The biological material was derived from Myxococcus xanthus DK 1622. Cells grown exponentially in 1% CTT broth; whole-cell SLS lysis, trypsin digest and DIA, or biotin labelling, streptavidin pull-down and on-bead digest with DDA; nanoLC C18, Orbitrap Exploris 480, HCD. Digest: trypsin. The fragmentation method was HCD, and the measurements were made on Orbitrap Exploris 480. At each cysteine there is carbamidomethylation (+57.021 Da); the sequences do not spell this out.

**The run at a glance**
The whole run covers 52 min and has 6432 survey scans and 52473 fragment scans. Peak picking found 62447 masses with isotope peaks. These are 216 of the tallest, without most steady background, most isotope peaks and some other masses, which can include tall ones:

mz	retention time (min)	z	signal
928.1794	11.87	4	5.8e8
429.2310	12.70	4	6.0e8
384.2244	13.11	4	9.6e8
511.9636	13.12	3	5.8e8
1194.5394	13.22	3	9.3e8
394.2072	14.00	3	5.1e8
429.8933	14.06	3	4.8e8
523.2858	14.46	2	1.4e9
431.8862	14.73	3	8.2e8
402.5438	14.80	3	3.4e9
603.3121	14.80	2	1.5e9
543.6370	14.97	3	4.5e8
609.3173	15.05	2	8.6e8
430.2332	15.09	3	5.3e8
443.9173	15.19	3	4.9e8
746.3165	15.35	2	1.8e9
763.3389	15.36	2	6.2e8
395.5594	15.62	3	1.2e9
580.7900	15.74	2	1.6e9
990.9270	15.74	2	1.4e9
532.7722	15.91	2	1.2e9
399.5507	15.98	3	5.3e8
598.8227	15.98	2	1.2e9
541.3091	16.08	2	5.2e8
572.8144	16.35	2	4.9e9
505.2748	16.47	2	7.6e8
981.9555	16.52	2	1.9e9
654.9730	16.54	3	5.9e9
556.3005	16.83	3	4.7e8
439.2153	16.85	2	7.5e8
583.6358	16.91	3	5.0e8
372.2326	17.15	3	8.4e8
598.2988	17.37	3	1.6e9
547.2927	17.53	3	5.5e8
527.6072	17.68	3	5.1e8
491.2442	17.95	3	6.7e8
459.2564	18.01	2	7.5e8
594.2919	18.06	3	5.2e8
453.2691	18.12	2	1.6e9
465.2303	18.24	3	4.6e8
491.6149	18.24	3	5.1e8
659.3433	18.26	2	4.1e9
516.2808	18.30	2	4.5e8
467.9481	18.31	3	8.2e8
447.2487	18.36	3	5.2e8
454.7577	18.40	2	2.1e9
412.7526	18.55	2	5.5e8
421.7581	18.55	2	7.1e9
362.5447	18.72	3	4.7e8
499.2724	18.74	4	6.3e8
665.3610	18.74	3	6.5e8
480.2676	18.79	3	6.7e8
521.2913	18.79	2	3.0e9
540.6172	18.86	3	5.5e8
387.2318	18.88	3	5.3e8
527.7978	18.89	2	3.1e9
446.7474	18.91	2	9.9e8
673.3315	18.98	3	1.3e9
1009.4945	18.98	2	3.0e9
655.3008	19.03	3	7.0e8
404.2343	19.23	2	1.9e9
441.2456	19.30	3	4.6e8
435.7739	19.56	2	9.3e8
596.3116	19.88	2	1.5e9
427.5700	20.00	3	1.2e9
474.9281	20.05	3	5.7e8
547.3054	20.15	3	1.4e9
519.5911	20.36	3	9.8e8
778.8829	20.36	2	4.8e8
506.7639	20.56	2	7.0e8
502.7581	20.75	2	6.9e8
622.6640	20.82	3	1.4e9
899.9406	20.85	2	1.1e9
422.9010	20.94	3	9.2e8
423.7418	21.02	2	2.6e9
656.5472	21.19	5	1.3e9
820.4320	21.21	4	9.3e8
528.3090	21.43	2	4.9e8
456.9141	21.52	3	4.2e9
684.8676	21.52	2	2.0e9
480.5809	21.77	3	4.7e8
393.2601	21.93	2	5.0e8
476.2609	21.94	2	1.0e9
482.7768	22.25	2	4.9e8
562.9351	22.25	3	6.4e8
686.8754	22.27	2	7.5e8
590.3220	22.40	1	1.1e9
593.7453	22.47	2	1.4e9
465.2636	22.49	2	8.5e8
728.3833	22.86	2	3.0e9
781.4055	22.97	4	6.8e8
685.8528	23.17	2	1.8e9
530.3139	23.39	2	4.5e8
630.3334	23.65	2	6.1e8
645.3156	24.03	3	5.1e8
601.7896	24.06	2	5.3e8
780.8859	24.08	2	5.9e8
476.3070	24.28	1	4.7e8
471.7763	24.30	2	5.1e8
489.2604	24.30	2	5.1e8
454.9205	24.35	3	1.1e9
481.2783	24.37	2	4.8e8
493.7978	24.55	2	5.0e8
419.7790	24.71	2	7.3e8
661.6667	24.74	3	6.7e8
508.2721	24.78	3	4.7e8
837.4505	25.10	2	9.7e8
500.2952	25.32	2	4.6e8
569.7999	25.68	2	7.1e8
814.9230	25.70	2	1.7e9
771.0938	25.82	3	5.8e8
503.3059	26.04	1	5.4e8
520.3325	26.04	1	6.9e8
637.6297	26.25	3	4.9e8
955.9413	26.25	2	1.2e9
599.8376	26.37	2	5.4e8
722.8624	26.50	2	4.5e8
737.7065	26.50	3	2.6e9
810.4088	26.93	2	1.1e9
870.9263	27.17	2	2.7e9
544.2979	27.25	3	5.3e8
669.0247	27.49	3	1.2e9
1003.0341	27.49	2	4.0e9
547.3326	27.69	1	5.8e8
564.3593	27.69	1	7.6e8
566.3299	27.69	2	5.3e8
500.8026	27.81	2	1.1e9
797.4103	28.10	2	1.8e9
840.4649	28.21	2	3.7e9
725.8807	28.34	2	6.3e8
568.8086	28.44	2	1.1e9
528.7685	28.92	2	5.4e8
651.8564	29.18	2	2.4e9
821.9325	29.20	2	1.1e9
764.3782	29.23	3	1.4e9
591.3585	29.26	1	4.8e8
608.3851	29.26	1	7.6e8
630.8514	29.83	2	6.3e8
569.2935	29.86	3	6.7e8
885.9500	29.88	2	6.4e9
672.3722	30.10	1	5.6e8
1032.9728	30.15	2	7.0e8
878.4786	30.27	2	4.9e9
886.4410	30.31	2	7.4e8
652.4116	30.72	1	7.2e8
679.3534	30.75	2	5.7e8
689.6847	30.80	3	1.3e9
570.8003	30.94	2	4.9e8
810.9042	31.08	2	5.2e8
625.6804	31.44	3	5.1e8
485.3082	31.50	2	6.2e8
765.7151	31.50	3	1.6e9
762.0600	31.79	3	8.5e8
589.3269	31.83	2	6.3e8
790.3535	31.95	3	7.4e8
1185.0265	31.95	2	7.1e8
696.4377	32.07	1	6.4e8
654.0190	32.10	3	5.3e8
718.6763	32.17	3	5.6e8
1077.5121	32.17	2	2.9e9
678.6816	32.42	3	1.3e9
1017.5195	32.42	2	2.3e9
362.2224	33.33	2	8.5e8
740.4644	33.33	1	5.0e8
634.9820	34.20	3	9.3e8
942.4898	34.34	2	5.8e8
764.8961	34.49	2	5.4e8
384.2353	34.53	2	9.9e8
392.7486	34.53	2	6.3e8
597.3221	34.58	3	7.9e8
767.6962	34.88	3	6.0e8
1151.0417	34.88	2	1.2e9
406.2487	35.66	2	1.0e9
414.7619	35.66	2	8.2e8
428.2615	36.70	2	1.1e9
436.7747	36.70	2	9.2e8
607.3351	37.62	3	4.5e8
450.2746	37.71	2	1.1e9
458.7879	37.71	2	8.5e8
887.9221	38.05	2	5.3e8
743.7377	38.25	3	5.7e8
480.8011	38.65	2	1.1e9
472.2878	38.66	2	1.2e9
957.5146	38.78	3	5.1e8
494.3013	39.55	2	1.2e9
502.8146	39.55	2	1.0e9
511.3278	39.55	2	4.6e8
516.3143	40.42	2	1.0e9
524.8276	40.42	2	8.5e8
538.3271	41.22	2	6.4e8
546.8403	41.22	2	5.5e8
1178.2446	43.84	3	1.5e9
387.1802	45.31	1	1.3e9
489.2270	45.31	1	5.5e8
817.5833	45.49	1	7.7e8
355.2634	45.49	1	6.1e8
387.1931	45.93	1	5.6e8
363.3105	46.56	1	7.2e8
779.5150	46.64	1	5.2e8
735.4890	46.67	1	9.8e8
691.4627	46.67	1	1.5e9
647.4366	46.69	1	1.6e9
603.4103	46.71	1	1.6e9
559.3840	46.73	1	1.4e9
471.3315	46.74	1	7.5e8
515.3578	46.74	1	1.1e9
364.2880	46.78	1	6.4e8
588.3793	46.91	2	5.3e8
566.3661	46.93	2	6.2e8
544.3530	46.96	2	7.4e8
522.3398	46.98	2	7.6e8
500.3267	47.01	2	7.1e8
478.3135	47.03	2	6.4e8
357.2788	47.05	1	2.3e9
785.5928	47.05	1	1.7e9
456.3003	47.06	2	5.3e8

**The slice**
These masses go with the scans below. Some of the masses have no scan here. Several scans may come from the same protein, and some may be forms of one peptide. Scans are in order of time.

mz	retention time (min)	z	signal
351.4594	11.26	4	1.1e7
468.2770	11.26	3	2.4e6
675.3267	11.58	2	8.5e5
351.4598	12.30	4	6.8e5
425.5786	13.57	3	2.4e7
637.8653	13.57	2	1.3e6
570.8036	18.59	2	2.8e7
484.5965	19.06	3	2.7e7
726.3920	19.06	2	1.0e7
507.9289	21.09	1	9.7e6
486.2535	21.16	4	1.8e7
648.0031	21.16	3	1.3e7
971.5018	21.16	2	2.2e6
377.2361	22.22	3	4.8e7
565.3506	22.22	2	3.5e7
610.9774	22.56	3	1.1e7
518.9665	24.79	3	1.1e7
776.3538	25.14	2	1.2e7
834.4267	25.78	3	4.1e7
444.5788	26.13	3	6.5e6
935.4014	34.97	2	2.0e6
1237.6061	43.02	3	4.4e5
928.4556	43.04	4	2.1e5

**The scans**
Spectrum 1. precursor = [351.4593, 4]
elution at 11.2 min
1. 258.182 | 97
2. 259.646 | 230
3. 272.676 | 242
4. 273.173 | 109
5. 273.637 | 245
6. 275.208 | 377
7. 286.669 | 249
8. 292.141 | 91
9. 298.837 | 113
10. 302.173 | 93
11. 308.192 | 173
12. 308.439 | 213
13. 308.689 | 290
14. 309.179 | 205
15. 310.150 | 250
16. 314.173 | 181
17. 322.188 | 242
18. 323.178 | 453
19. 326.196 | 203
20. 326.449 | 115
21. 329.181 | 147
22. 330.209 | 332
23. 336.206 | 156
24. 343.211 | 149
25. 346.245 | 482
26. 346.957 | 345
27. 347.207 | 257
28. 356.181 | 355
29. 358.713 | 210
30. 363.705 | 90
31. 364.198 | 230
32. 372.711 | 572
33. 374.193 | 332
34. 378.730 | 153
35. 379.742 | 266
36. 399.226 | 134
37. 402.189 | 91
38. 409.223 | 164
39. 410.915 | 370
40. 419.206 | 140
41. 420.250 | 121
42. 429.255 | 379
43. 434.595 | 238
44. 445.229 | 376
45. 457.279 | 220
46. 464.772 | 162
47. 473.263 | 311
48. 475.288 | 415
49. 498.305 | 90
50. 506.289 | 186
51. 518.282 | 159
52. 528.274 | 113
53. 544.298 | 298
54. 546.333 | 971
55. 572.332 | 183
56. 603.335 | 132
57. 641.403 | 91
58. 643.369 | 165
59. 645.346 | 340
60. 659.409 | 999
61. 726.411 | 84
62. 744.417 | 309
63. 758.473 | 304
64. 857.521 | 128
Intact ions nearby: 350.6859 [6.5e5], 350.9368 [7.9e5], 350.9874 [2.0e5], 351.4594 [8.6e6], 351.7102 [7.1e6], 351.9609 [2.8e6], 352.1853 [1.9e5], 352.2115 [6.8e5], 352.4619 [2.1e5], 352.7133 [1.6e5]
Candidate peptides:
* TAHVHVVLAEAKK (almost certain, 99%)
Source protein: Large ribosomal subunit protein uL22 (rplV, Q1D770)
Fragment matches:
  258.182 y2-17
  275.208 y2
  292.141 b3-18
  308.439 y11^4+
  308.689 y11^4+ isotope
  310.150 b3
  314.173 b6-18^2+
  323.178 b6^2+
  326.196 y12^4+
  326.449 y12^4+ isotope
  329.181 int. EAK
  330.209 y6^2+
  336.206 int. VHV
  346.245 y3
  346.957 precursor-18^4+
  347.207 precursor-17^4+
  363.705 b7-18^2+
  372.711 b7^2+
  374.193 int. HVH
  379.742 y7^2+
  409.223 b4
  410.915 y11^3+
  420.250 b8-18^2+
  429.255 b8^2+
  434.595 y12^3+
  445.229 int. AHVH
  457.279 y4-18
  464.772 b9^2+
  473.263 int. HVHV
  475.288 y4
  528.274 b5-18
  641.403 y6-18
  645.346 b6
  659.409 y6
  726.411 b7-18
  744.417 b7
  758.473 y7

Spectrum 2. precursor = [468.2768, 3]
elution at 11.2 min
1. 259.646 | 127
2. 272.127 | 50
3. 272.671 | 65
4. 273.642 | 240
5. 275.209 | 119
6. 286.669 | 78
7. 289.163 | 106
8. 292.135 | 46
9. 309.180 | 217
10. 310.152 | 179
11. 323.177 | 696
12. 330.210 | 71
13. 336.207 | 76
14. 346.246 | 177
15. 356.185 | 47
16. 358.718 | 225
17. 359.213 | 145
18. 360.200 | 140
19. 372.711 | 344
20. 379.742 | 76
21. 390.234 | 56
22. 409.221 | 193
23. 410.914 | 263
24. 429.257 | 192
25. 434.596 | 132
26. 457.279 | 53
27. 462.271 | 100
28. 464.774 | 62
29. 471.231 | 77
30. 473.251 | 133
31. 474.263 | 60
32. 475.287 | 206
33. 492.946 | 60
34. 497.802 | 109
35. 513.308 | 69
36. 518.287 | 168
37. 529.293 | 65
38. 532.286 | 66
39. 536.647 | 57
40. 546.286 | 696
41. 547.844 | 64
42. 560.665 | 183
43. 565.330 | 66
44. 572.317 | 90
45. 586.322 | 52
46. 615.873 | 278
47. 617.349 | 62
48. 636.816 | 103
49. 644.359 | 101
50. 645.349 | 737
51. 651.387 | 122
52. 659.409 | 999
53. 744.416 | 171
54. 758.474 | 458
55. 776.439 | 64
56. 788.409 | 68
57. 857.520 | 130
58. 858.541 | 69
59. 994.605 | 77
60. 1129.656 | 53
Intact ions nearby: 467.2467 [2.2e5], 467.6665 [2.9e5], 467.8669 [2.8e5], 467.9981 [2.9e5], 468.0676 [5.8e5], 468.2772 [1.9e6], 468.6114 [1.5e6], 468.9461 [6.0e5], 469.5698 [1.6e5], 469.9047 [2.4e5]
The same neutral mass as scan 1, at another charge and at about the same time. Recurring here: scan 1's y3, y4, y6, y6^2+, y7, y7^2+, y11^3+ and y12^3+.
Candidate peptides:
* TAHVHVVLAEAKK (almost certain, 99%)
Source protein: Large ribosomal subunit protein uL22 (rplV, Q1D770)
Fragment matches:
  273.642 b5^2+
  275.209 y2
  292.135 b3-18
  310.152 b3
  323.177 b6^2+
  330.210 y6^2+
  346.246 y3
  372.711 b7^2+
  379.742 y7^2+
  409.221 b4
  410.914 y11^3+
  429.257 b8^2+
  434.596 y12^3+
  457.279 y4-18
  462.271 precursor-18^3+
  464.774 b9^2+
  475.287 y4
  497.802 y9^2+
  518.287 a5
  529.293 b10^2+
  546.286 b5
  615.873 y11^2+
  617.349 a6
  645.349 b6
  651.387 y12^2+
  659.409 y6
  744.416 b7
  758.474 y7
  994.605 y9

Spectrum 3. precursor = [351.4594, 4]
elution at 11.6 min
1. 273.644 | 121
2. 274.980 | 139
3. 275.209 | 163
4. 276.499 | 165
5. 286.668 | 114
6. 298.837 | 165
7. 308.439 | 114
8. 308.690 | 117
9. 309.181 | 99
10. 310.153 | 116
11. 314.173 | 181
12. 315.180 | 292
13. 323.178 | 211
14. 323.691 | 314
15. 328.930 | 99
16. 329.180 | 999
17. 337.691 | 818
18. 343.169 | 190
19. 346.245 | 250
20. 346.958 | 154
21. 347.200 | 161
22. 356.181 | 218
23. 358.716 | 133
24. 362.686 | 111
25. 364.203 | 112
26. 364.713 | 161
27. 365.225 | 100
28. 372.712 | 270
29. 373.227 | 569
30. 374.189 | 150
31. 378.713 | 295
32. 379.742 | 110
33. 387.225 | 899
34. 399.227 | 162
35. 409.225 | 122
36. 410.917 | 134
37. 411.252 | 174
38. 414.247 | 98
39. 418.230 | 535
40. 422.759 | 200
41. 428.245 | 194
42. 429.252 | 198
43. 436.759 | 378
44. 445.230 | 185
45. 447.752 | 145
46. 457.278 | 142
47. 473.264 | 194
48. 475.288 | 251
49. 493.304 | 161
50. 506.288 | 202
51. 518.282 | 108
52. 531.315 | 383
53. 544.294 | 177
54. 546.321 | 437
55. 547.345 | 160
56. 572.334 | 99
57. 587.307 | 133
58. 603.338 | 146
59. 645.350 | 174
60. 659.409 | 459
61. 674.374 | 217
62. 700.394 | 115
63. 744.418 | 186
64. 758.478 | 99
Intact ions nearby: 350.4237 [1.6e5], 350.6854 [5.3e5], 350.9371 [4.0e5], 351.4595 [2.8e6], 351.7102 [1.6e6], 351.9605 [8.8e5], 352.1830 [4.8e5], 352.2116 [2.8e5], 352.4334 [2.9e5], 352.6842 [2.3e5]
The same neutral mass as scan 2, at another charge and at about the same time. The peaks in common include that scan's b8^2+, y2, y3, y4, y6, y7, y7^2+ and y11^3+.
Candidate peptides:
* TAHVHVVLAEAKK (almost certain, 99%)
Source protein: Large ribosomal subunit protein uL22 (rplV, Q1D770)
Fragment matches:
  273.644 b5^2+
  275.209 y2
  308.439 y11^4+
  308.690 y11^4+ isotope
  310.153 b3
  314.173 b6-18^2+
  323.178 b6^2+
  329.180 int. EAK
  346.245 y3
  346.958 precursor-18^4+
  347.200 precursor-17^4+
  365.225 y10^3+
  372.712 b7^2+
  379.742 y7^2+
  409.225 b4
  410.917 y11^3+
  411.252 y11^3+ isotope
  429.252 b8^2+
  445.230 int. AHVH
  457.278 y4-18
  473.264 int. HVHV
  475.288 y4
  546.321 y5
  547.345 y10^2+
  645.350 b6
  659.409 y6
  744.418 b7
  758.478 y7

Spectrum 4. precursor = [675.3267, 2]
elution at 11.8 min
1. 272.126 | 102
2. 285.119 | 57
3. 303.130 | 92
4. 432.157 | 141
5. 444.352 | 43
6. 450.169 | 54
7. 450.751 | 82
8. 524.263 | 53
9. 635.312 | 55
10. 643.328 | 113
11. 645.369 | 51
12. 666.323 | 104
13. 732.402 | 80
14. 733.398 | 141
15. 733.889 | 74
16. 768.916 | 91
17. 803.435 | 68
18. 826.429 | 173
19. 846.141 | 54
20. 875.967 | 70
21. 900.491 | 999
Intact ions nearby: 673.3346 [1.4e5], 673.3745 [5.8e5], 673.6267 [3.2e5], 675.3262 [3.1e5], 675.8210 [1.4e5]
Candidate peptides:
* SNTM[+15.9949]PASAATQVR (highly likely, 90%)
Source protein: Response regulator (MXAN_4461, Q1D3Z1)
Fragment matches:
  285.119 b3-18
  303.130 b3
  432.157 b4-18
  450.169 b4
  450.751 y9^2+
  524.263 y10^2+
  643.328 precursor-64^2+
  645.369 y6
  666.323 precursor-18^2+
  732.402 y7
  803.435 y8
  900.491 y9

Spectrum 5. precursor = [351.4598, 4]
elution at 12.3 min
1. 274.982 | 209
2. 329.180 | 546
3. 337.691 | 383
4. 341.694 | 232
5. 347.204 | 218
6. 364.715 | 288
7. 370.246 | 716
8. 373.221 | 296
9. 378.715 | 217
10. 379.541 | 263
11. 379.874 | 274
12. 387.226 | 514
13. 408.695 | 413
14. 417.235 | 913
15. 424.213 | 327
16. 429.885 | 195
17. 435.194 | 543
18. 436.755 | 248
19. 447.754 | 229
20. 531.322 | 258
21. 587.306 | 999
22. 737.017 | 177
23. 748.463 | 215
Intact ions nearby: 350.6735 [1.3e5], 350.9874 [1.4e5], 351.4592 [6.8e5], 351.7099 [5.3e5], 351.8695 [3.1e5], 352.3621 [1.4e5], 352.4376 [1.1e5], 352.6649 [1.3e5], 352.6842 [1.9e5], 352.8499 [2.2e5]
Candidate peptides:
* KTAHVHVVLAEAK (highly likely, 90%)
Source protein: Large ribosomal subunit protein uL22 (rplV, Q1D770)
Fragment matches:
  329.180 y3-18
  337.691 b6^2+
  347.204 precursor-17^4+
  378.715 b7-17^2+
  387.226 b7^2+
  436.755 b8^2+
  531.322 y5

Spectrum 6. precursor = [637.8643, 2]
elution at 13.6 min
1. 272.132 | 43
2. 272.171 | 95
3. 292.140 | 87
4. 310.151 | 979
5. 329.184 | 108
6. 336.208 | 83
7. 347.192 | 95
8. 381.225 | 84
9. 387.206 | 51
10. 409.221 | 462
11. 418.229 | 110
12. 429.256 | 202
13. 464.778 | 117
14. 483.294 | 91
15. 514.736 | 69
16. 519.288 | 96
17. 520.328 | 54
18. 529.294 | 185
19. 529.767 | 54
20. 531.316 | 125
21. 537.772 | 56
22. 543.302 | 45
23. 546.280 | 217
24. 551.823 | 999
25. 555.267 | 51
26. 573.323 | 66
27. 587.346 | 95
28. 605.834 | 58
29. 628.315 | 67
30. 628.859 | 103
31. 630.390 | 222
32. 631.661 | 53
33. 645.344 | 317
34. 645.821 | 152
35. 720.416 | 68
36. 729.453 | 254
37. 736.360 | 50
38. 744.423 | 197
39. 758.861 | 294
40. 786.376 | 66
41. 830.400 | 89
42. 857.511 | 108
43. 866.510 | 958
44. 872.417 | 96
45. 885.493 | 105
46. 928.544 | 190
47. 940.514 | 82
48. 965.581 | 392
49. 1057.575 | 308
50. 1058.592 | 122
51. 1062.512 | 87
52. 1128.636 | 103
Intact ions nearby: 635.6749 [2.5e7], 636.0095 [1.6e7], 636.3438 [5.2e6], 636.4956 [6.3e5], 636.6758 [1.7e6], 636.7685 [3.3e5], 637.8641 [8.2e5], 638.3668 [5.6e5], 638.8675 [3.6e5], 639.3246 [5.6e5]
Against scan 1, the neutral mass is about 128.09 Da lighter. Recurring here: scan 1's b3, b4, b6, b7, b8^2+ and b9^2+. Shifted by that mass: scan 1's y4 to 347.192 (y3 here), y6 to 531.316 (y5 here), y7 to 630.390 (y6 here).
Candidate peptides:
* TAHVHVVLAEAK (almost certain, 99%)
Source protein: Large ribosomal subunit protein uL22 (rplV, Q1D770)
Fragment matches:
  292.140 b3-18
  310.151 b3
  329.184 y3-18
  347.192 y3
  381.225 a4
  409.221 b4
  418.229 y4
  429.256 b8^2+
  464.778 b9^2+
  483.294 y9^2+
  529.294 b10^2+
  531.316 y5
  543.302 y10-17^2+
  546.280 b5
  551.823 y10^2+
  587.346 y11^2+
  628.859 precursor-18^2+
  630.390 y6
  645.344 b6
  729.453 y7
  744.423 b7
  857.511 b8
  866.510 y8
  928.544 b9
  965.581 y9
  1057.575 b10
  1128.636 b11

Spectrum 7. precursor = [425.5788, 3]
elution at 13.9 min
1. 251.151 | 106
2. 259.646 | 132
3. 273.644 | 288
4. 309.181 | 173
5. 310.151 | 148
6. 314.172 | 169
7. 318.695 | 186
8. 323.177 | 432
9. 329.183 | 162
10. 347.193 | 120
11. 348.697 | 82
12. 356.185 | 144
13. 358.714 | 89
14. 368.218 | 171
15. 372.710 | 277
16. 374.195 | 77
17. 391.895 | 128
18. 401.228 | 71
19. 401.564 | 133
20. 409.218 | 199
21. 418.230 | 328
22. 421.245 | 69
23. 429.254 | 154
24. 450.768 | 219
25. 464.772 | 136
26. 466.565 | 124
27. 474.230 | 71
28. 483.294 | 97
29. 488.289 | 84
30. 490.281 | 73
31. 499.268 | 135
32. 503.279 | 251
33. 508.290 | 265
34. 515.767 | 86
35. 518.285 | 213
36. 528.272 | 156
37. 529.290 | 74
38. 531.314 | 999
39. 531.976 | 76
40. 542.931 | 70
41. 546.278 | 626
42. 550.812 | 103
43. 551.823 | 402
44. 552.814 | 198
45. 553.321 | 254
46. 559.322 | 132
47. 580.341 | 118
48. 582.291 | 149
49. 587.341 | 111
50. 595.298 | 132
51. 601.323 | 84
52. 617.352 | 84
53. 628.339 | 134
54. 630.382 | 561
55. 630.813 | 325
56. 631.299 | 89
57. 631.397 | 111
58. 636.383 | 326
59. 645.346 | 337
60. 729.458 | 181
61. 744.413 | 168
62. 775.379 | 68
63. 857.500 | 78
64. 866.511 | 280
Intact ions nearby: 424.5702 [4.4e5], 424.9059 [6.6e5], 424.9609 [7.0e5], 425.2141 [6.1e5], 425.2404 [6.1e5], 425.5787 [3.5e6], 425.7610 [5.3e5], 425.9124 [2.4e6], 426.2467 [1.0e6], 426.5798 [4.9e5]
Same neutral mass as scan 6, at another charge and at about the same time. The peaks in common include that scan's y4, y5, y6, y7, y8, y9^2+, y10^2+ and y11^2+.
Candidate peptides:
* TAHVHVVLAEAK (almost certain, 99%)
Source protein: Large ribosomal subunit protein uL22 (rplV, Q1D770)
Fragment matches:
  273.644 b5^2+
  310.151 b3
  314.172 b6-18^2+
  323.177 b6^2+
  329.183 y3-18
  347.193 y3
  368.218 y10^3+
  372.710 b7^2+
  374.195 int. HVH
  391.895 y11^3+
  409.218 b4
  418.230 y4
  429.254 b8^2+
  464.772 b9^2+
  483.294 y9^2+
  518.285 a5
  528.272 b5-18
  529.290 b10^2+
  531.314 y5
  546.278 b5
  551.823 y10^2+
  587.341 y11^2+
  617.352 a6
  630.382 y6
  645.346 b6
  729.458 y7
  744.413 b7
  857.500 b8
  866.511 y8

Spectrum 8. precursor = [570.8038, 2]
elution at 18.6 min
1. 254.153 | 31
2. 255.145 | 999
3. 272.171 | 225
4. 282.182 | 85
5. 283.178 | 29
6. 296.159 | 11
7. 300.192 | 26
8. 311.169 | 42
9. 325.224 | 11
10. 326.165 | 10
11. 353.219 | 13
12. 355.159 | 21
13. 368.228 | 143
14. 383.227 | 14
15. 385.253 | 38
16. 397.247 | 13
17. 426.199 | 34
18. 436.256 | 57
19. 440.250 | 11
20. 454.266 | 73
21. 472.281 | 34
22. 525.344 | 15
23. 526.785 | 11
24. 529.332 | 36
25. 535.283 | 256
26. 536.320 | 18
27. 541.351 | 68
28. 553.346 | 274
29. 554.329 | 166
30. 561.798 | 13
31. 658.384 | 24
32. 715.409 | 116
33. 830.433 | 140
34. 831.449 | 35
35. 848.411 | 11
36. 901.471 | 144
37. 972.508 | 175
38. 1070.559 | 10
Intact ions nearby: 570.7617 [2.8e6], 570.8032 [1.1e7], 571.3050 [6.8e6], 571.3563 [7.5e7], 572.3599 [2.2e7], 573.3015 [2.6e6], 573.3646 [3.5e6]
Candidate peptides:
* APAADGGEALLR (almost certain, 99%)
Source protein: Response regulator (MXAN_4461, Q1D3Z1)
Fragment matches:
  283.178 a4
  311.169 b4
  355.159 int. PAAD
  426.199 b5
  535.283 y11^2+
  561.798 precursor-18^2+
  658.384 y6
  715.409 y7
  830.433 y8
  901.471 y9
  972.508 y10

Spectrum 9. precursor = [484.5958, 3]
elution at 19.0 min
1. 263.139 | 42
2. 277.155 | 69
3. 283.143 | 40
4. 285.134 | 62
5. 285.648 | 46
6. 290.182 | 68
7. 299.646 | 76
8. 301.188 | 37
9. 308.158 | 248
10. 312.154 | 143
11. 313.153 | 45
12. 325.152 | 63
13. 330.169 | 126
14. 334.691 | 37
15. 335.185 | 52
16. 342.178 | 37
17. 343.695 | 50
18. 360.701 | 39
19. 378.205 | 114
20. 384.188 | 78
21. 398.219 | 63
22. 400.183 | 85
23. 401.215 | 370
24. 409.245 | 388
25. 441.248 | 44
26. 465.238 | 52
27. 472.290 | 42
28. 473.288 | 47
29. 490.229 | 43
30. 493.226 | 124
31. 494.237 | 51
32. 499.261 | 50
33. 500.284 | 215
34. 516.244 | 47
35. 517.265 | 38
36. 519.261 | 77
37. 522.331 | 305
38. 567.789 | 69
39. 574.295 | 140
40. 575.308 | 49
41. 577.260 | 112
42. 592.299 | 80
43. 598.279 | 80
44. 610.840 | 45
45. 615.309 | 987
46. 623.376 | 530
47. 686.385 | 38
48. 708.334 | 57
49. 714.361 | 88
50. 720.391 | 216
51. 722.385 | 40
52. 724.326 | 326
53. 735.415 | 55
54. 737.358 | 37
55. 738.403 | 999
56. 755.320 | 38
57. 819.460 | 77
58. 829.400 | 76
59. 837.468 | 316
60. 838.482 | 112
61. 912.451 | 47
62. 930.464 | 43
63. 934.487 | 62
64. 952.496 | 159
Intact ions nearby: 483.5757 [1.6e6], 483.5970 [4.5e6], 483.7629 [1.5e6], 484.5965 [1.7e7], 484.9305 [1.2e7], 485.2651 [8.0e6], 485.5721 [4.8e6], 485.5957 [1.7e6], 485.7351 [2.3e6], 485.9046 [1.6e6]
Candidate peptides:
* SKGQVDVDTLYVK (almost certain, 99%)
Source protein: Large ribosomal subunit protein uL22 (rplV, Q1D770)
Fragment matches:
  263.139 int. YV
  277.155 int. LY
  299.646 b6-17^2+
  308.158 b6^2+
  360.701 y6-18^2+
  378.205 int. TLY
  384.188 b4-17
  400.183 int. GQVD
  401.215 b4
  409.245 y3
  472.290 a5
  493.226 int. DTLY
  500.284 b5
  522.331 y4
  598.279 b6-17
  615.309 b6
  623.376 y5
  720.391 y6-18
  738.403 y6
  819.460 y7-18
  829.400 b8
  837.468 y7
  912.451 b9-18
  930.464 b9
  934.487 y8-18
  952.496 y8

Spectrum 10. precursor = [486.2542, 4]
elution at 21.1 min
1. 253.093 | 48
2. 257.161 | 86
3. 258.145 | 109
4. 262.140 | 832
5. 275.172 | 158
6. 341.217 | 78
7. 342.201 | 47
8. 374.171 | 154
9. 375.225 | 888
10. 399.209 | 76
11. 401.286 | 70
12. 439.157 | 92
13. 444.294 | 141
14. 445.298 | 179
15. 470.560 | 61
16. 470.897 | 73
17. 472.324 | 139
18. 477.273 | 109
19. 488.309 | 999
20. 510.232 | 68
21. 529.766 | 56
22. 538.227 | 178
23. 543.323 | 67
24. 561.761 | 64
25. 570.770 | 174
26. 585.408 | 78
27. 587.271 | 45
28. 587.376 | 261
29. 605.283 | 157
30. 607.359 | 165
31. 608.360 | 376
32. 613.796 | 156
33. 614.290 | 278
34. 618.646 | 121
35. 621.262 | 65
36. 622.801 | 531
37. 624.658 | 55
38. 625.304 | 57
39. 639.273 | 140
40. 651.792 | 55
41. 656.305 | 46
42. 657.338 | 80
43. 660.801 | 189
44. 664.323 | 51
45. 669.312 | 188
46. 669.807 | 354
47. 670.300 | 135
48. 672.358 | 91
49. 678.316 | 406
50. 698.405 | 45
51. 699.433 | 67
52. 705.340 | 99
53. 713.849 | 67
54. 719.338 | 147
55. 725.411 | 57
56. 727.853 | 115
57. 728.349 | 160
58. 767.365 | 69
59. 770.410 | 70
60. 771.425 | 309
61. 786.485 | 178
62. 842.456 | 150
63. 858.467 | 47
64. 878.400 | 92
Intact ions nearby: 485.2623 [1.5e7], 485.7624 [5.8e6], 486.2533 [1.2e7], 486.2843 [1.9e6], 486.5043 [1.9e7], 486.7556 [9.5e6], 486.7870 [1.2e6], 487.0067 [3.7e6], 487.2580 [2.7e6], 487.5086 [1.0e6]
Candidate peptides:
* ADDHVTKPFESQVLLDK (almost certain, 99%)
Source protein: Response regulator (MXAN_4461, Q1D3Z1)
Fragment matches:
  253.093 int. DH
  262.140 y2
  341.217 int. QVL
  342.201 int. LLD
  374.171 int. PFE
  375.225 y3
  439.157 b4
  488.309 y4
  510.232 a5
  538.227 b5
  561.761 b10-18^2+
  570.770 b10^2+
  587.376 y5
  605.283 b11-18^2+
  614.290 b11^2+
  621.262 b6-18
  639.273 b6
  669.312 b12-18^2+
  669.807 b12-17^2+
  678.316 b12^2+
  698.405 y6-17
  719.338 b13-17^2+
  727.853 b13^2+
  728.349 b13^2+ isotope
  767.365 b7

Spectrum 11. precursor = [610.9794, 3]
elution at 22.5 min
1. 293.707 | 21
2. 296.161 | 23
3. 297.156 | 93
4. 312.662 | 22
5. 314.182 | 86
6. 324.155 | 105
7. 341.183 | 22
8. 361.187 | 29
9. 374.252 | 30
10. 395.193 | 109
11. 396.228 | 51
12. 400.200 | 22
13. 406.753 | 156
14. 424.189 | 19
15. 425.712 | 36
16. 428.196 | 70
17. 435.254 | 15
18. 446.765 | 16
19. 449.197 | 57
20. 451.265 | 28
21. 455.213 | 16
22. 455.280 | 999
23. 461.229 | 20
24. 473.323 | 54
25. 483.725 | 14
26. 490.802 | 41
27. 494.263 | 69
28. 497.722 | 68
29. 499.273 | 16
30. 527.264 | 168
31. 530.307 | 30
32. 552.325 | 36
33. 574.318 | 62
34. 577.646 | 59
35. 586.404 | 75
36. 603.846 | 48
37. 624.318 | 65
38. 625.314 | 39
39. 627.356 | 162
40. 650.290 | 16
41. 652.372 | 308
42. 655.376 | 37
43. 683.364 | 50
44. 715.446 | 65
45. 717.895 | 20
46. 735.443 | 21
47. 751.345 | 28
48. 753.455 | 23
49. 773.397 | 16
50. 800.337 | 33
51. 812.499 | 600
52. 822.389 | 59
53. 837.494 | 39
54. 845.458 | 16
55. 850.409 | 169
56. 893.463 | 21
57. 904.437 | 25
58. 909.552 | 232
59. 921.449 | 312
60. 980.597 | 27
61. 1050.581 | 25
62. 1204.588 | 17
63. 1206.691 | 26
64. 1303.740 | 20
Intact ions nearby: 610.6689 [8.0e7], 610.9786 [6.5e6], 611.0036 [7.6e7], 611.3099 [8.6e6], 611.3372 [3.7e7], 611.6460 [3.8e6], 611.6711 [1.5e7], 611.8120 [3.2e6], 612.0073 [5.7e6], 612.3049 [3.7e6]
Candidate peptides: no peptide assigned
Part of the spectrum fits: VPAQMPPEAPPELVAKR [z=3] - y3 374.252, y4 473.323, b5 527.264, y5 586.404, b6 624.318, y6 715.446, y7 812.499, b8 850.409, y8 909.552, b9 921.449, y11 1206.691, y12 1303.740

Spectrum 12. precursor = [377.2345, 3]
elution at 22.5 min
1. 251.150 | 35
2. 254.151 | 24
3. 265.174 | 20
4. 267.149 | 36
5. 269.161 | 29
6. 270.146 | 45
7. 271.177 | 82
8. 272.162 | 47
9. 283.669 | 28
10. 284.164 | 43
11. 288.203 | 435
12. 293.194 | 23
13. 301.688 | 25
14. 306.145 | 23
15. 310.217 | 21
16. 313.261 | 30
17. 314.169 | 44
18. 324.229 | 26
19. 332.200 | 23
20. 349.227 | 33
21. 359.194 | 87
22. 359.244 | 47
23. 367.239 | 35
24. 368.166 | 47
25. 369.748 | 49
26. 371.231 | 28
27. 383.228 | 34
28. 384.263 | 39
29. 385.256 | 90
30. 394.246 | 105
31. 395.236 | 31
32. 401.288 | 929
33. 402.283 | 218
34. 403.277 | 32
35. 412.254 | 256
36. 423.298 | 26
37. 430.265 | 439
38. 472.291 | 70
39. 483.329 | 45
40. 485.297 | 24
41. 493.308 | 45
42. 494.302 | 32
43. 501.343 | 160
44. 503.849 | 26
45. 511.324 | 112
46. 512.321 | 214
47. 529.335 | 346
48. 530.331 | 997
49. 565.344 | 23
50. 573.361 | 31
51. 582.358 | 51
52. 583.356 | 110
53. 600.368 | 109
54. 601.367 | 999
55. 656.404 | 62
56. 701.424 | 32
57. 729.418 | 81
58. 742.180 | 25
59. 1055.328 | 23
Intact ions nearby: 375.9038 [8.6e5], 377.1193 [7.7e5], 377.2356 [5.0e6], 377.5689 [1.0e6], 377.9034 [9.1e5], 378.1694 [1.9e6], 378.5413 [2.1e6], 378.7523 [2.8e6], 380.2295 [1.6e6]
Candidate peptides:
* KISTVAELIR (almost certain, 99%)
Source protein: Large ribosomal subunit protein uL22 (rplV, Q1D770)
Fragment matches:
  254.151 int. TVA-18
  265.174 b5^2+
  271.177 y2-17
  272.162 int. TVA
  288.203 y2
  314.169 int. AEL
  359.194 int. STVA
  371.231 precursor-18^3+
  384.263 y3-17
  401.288 y3
  412.254 b4-18
  430.265 b4
  501.343 a5
  511.324 b5-18
  512.321 y4-18
  529.335 b5
  530.331 y4
  582.358 b6-18
  600.368 b6
  601.367 y5
  701.424 a7
  729.418 b7

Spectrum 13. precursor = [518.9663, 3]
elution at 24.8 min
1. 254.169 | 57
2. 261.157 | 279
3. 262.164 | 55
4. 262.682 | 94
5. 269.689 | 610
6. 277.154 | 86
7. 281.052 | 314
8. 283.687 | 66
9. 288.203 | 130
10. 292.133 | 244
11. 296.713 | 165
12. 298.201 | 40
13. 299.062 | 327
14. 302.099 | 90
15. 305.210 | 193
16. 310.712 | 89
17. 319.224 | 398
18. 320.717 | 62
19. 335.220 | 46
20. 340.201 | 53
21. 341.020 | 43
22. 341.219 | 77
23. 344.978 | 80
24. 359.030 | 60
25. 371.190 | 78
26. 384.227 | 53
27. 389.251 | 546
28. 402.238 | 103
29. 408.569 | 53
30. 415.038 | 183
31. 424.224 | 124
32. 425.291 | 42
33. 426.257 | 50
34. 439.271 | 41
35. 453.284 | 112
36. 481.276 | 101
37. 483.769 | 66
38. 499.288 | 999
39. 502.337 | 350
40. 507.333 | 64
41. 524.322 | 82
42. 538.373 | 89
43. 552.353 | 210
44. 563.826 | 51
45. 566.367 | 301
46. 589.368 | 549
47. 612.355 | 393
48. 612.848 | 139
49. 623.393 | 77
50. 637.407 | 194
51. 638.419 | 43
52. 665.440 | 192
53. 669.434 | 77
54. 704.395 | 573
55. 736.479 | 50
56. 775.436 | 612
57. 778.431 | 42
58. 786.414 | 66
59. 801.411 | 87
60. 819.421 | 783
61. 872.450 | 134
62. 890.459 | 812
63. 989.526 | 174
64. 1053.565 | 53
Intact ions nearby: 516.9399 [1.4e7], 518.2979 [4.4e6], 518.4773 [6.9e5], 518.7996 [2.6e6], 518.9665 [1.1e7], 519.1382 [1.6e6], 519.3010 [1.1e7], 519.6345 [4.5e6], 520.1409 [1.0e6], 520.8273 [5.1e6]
Candidate peptides:
* PKNLLVADDSLTIR (almost certain, 99%)
Source protein: Response regulator (MXAN_4461, Q1D3Z1)
Fragment matches:
  283.687 b5^2+
  288.203 y2
  302.099 int. ADD
  340.201 b3
  341.219 int. NLL
  389.251 y3
  425.291 a4
  426.257 b8^2+
  453.284 b4
  483.769 b9^2+
  502.337 y4
  538.373 a5
  566.367 b5
  589.368 y5
  665.440 b6
  704.395 y6
  736.479 b7
  801.411 y7-18
  819.421 y7
  872.450 y8-18
  890.459 y8
  989.526 y9
  1053.565 b10
Probable co-eluting peptide: FIYLPPGTK [z=2] - y4 402.238, b3 424.224, y5 499.288, y7 775.436

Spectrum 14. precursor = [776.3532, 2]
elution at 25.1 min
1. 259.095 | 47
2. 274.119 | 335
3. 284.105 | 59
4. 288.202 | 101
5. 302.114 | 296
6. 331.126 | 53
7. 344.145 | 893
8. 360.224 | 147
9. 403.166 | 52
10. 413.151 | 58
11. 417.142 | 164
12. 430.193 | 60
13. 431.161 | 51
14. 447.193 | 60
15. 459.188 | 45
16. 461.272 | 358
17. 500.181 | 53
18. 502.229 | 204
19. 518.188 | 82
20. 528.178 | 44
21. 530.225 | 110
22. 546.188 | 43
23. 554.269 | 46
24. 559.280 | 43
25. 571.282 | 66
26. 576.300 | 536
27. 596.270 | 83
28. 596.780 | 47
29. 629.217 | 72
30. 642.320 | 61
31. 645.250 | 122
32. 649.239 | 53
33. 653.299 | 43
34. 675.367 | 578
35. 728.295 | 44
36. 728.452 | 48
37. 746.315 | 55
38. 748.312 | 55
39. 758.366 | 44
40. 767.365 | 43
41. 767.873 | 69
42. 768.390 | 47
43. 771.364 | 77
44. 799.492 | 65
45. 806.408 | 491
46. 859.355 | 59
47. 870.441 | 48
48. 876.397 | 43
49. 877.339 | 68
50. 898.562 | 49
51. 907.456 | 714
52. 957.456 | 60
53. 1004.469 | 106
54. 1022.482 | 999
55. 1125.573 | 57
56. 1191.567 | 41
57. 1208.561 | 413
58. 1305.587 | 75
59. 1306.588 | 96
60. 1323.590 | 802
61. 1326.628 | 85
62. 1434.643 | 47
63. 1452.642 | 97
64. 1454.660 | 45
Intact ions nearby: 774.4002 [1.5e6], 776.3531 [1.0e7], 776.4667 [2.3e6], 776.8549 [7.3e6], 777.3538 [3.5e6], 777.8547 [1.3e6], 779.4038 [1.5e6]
Candidate peptides:
* VEDWDTMVDTNVK (almost certain, 99%)
Source protein: Oxidoreductase, short chain dehydrogenase/reductase family (MXAN_6869, Q1CX87)
Fragment matches:
  274.119 int. DW-28
  302.114 int. DW
  331.126 int. DTN
  344.145 b3
  360.224 y3
  417.142 int. DWD
  430.193 int. VDTN
  447.193 int. DTMV
  461.272 y4
  502.229 a4
  518.188 int. DWDT
  530.225 b4
  546.188 int. EDWD
  576.300 y5
  596.270 y10-17^2+
  645.250 b5
  653.299 y11-18^2+
  675.367 y6
  728.295 b6-18
  806.408 y7
  877.339 b7
  907.456 y8
  1004.469 y9-18
  1022.482 y9
  1208.561 y10
  1305.587 y11-18
  1306.588 y11-18 isotope
  1323.590 y11
  1452.642 y12

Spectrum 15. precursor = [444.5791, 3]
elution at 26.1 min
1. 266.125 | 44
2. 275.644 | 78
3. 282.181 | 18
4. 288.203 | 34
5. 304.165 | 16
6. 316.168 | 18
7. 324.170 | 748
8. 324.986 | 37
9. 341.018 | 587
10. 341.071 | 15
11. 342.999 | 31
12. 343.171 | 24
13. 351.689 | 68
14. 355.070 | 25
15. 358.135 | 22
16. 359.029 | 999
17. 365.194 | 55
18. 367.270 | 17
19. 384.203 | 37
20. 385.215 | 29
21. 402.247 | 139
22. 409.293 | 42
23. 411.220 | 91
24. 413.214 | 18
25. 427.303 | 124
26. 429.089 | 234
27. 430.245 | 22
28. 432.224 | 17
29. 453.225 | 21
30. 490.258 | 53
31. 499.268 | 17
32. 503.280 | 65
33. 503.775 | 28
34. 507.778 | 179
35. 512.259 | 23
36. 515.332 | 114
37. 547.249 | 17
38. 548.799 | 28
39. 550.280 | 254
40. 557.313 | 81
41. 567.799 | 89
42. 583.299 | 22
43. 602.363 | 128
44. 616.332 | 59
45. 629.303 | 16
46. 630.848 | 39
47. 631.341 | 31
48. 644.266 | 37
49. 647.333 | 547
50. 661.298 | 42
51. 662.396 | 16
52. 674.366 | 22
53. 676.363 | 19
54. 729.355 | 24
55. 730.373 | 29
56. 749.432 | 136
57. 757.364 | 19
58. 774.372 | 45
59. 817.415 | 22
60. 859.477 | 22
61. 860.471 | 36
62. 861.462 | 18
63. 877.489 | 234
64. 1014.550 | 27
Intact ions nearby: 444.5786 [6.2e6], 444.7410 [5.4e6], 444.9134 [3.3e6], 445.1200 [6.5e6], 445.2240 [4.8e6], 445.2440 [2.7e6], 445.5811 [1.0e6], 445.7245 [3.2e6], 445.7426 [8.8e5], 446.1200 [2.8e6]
Candidate peptides:
* AFVHQFSLNLR (almost certain, 99%)
Source protein: Oxidoreductase, short chain dehydrogenase/reductase family (MXAN_6869, Q1CX87)
Fragment matches:
  288.203 y2
  365.194 int. VHQ
  384.203 int. FVH
  385.215 y3-17
  402.247 y3
  430.245 y7-18^2+
  499.268 y8-17^2+
  507.778 y8^2+
  512.259 int. FVHQ
  515.332 y4
  548.799 y9-17^2+
  557.313 y9^2+
  583.299 b5
  602.363 y5
  630.848 y10^2+
  730.373 b6
  749.432 y6
  859.477 y7-18
  860.471 y7-17
  877.489 y7
  1014.550 y8

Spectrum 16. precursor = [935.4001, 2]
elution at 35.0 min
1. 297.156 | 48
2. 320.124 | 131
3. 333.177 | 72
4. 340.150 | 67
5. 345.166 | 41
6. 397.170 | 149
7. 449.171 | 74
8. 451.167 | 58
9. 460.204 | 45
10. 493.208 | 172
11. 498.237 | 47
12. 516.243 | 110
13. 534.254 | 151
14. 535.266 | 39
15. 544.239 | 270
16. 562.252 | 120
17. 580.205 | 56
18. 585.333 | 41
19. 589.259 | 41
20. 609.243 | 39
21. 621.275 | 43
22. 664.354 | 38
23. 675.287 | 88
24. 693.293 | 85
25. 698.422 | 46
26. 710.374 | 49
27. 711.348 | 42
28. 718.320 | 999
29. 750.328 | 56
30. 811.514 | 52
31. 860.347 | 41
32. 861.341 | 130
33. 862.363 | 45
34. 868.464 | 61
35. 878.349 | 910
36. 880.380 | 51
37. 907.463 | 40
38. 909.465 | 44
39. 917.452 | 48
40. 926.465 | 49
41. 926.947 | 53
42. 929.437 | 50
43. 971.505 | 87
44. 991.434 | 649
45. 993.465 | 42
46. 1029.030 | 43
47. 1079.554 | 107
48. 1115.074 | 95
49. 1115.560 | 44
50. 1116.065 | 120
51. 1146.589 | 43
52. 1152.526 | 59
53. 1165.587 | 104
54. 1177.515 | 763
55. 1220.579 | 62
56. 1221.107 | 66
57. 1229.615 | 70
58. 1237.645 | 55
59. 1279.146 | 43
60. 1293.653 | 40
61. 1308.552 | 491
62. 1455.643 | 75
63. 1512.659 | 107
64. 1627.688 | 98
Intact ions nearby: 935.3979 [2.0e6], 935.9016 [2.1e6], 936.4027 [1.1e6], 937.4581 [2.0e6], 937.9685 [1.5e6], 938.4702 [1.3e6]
Candidate peptides:
* ELDGFMWLCPQCGEK (almost certain, 99%)
Source protein: 3-hydroxyanthranilate 3,4-dioxygenase (nbaC, Q1DDU3)
Fragment matches:
  320.124 int. DGF
  333.177 y3
  340.150 b3-18
  397.170 b4-18
  451.167 int. DGFM
  460.204 int. WLC
  493.208 y4
  534.254 a5
  544.239 b5-18
  562.252 b5
  589.259 y9^2+
  621.275 y5
  675.287 b6-18
  693.293 b6
  718.320 y6
  860.347 y7-18
  862.363 y14-17^2+
  878.349 y7
  991.434 y8
  1177.515 y9
  1308.552 y10
  1512.659 y12
  1627.688 y13

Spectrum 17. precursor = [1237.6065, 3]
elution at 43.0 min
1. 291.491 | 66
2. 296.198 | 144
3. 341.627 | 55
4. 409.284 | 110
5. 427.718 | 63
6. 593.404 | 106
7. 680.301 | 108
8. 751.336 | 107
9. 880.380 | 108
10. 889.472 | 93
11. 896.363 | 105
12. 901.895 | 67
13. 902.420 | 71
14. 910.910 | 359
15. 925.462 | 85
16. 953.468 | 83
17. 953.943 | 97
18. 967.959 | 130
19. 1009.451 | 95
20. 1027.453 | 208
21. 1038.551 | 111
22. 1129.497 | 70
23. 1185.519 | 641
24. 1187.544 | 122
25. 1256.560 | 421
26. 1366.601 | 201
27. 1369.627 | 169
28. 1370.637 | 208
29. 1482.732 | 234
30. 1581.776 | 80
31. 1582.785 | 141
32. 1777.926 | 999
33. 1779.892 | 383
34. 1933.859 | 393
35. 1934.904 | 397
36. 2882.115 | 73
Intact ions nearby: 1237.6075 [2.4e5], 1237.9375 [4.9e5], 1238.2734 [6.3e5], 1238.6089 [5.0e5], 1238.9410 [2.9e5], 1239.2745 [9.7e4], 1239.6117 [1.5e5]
Candidate peptides:
* SGYEVCEALKNDPATQGIPVVLLAGTFEAFDENR (highly likely, 90%)
Source protein: Response regulator (MXAN_4461, Q1D3Z1)
Fragment matches:
  296.198 int. PVV
  409.284 int. IPVV
  593.404 int. PVVLLA
  680.301 y5
  751.336 y6
  880.380 y7
  889.472 y16^2+
  896.363 b8
  901.895 b17-18^2+
  910.910 b17^2+
  1009.451 y8-18
  1027.453 y8
  1038.551 y19^2+
  1185.519 y10
  1256.560 y11
  1366.601 b12
  1369.627 y12
  1370.637 y12 isotope
  1482.732 y13
  1581.776 y14
  1582.785 y14 isotope
  1777.926 y16
  1933.859 b18

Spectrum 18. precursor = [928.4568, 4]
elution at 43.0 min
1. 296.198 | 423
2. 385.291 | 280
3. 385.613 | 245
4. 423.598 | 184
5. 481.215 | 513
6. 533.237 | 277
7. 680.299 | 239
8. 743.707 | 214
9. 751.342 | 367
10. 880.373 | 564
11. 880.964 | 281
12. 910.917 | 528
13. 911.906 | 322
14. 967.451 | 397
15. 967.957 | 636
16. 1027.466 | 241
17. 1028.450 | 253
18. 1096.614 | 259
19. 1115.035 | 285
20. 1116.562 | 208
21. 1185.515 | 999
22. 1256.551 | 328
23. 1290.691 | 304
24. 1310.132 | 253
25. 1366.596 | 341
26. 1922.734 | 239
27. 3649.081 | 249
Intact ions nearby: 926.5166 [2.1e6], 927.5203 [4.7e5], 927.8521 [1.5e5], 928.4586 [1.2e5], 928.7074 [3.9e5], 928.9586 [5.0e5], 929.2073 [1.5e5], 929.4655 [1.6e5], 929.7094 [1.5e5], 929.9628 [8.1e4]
The same neutral mass as scan 17, at another charge and at about the same time. Shared peaks include scan 17's b12, b17^2+, y5, y6, y7, y8, y10 and y11.
Candidate peptides:
* SGYEVCEALKNDPATQGIPVVLLAGTFEAFDENR (highly likely, 90%)
Source protein: Response regulator (MXAN_4461, Q1D3Z1)
Fragment matches:
  296.198 int. PVV
  533.237 y4
  680.299 y5
  751.342 y6
  880.373 y7
  910.917 b17^2+
  967.451 b18^2+
  967.957 b18^2+ isotope
  1027.466 y8
  1115.035 b21^2+
  1185.515 y10
  1256.551 y11
  1366.596 b12

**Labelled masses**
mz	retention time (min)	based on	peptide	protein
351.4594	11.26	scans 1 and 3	TAHVHVVLAEAKK	rplV
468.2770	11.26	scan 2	TAHVHVVLAEAKK	rplV
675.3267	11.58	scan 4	SNTM[+15.9949]PASAATQVR	Response regulator (Q1D3Z1)
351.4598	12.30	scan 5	KTAHVHVVLAEAK	rplV
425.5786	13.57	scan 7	TAHVHVVLAEAK	rplV
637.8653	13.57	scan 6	TAHVHVVLAEAK	rplV
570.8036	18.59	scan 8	APAADGGEALLR	Response regulator (Q1D3Z1)
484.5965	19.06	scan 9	SKGQVDVDTLYVK	rplV
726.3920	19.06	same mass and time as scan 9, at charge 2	SKGQVDVDTLYVK	rplV
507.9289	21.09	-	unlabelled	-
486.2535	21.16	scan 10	ADDHVTKPFESQVLLDK	Response regulator (Q1D3Z1)
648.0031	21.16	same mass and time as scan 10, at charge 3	ADDHVTKPFESQVLLDK	Response regulator (Q1D3Z1)
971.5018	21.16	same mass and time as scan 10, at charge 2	ADDHVTKPFESQVLLDK	Response regulator (Q1D3Z1)
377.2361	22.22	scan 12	KISTVAELIR	rplV
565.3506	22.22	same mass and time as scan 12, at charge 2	KISTVAELIR	rplV
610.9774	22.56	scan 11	unlabelled	-
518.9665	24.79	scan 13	PKNLLVADDSLTIR	Response regulator (Q1D3Z1)
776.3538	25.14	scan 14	VEDWDTMVDTNVK	Oxidoreductase, short chain dehydrogenase/reductase family (Q1CX87)
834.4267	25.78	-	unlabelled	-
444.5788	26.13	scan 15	AFVHQFSLNLR	Oxidoreductase, short chain dehydrogenase/reductase family (Q1CX87)
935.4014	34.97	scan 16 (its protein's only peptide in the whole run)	ELDGFMWLCPQCGEK	nbaC (rests on one peptide)
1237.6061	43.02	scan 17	SGYEVCEALKNDPATQGIPVVLLAGTFEAFDENR	Response regulator (Q1D3Z1)
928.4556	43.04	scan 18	SGYEVCEALKNDPATQGIPVVLLAGTFEAFDENR	Response regulator (Q1D3Z1)

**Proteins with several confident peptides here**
- Scans 1, 2, 3, 5, 6, 7, 9 and 12: 5 peptides of Large ribosomal subunit protein uL22 (rplV, Q1D770). These scans cover residues 16-25, 62-74 and 101-114 of its 114 residues.
- Scans 4, 8, 10, 13, 17 and 18: 5 peptides of Response regulator (MXAN_4461, Q1D3Z1). These scans cover residues 2-15, 60-93, 99-115, 124-136 and 367-378 of its 420 residues.
- Scans 14 and 15: 2 peptides of Oxidoreductase, short chain dehydrogenase/reductase family (MXAN_6869, Q1CX87). These scans cover residues 96-108 and 152-162 of its 249 residues.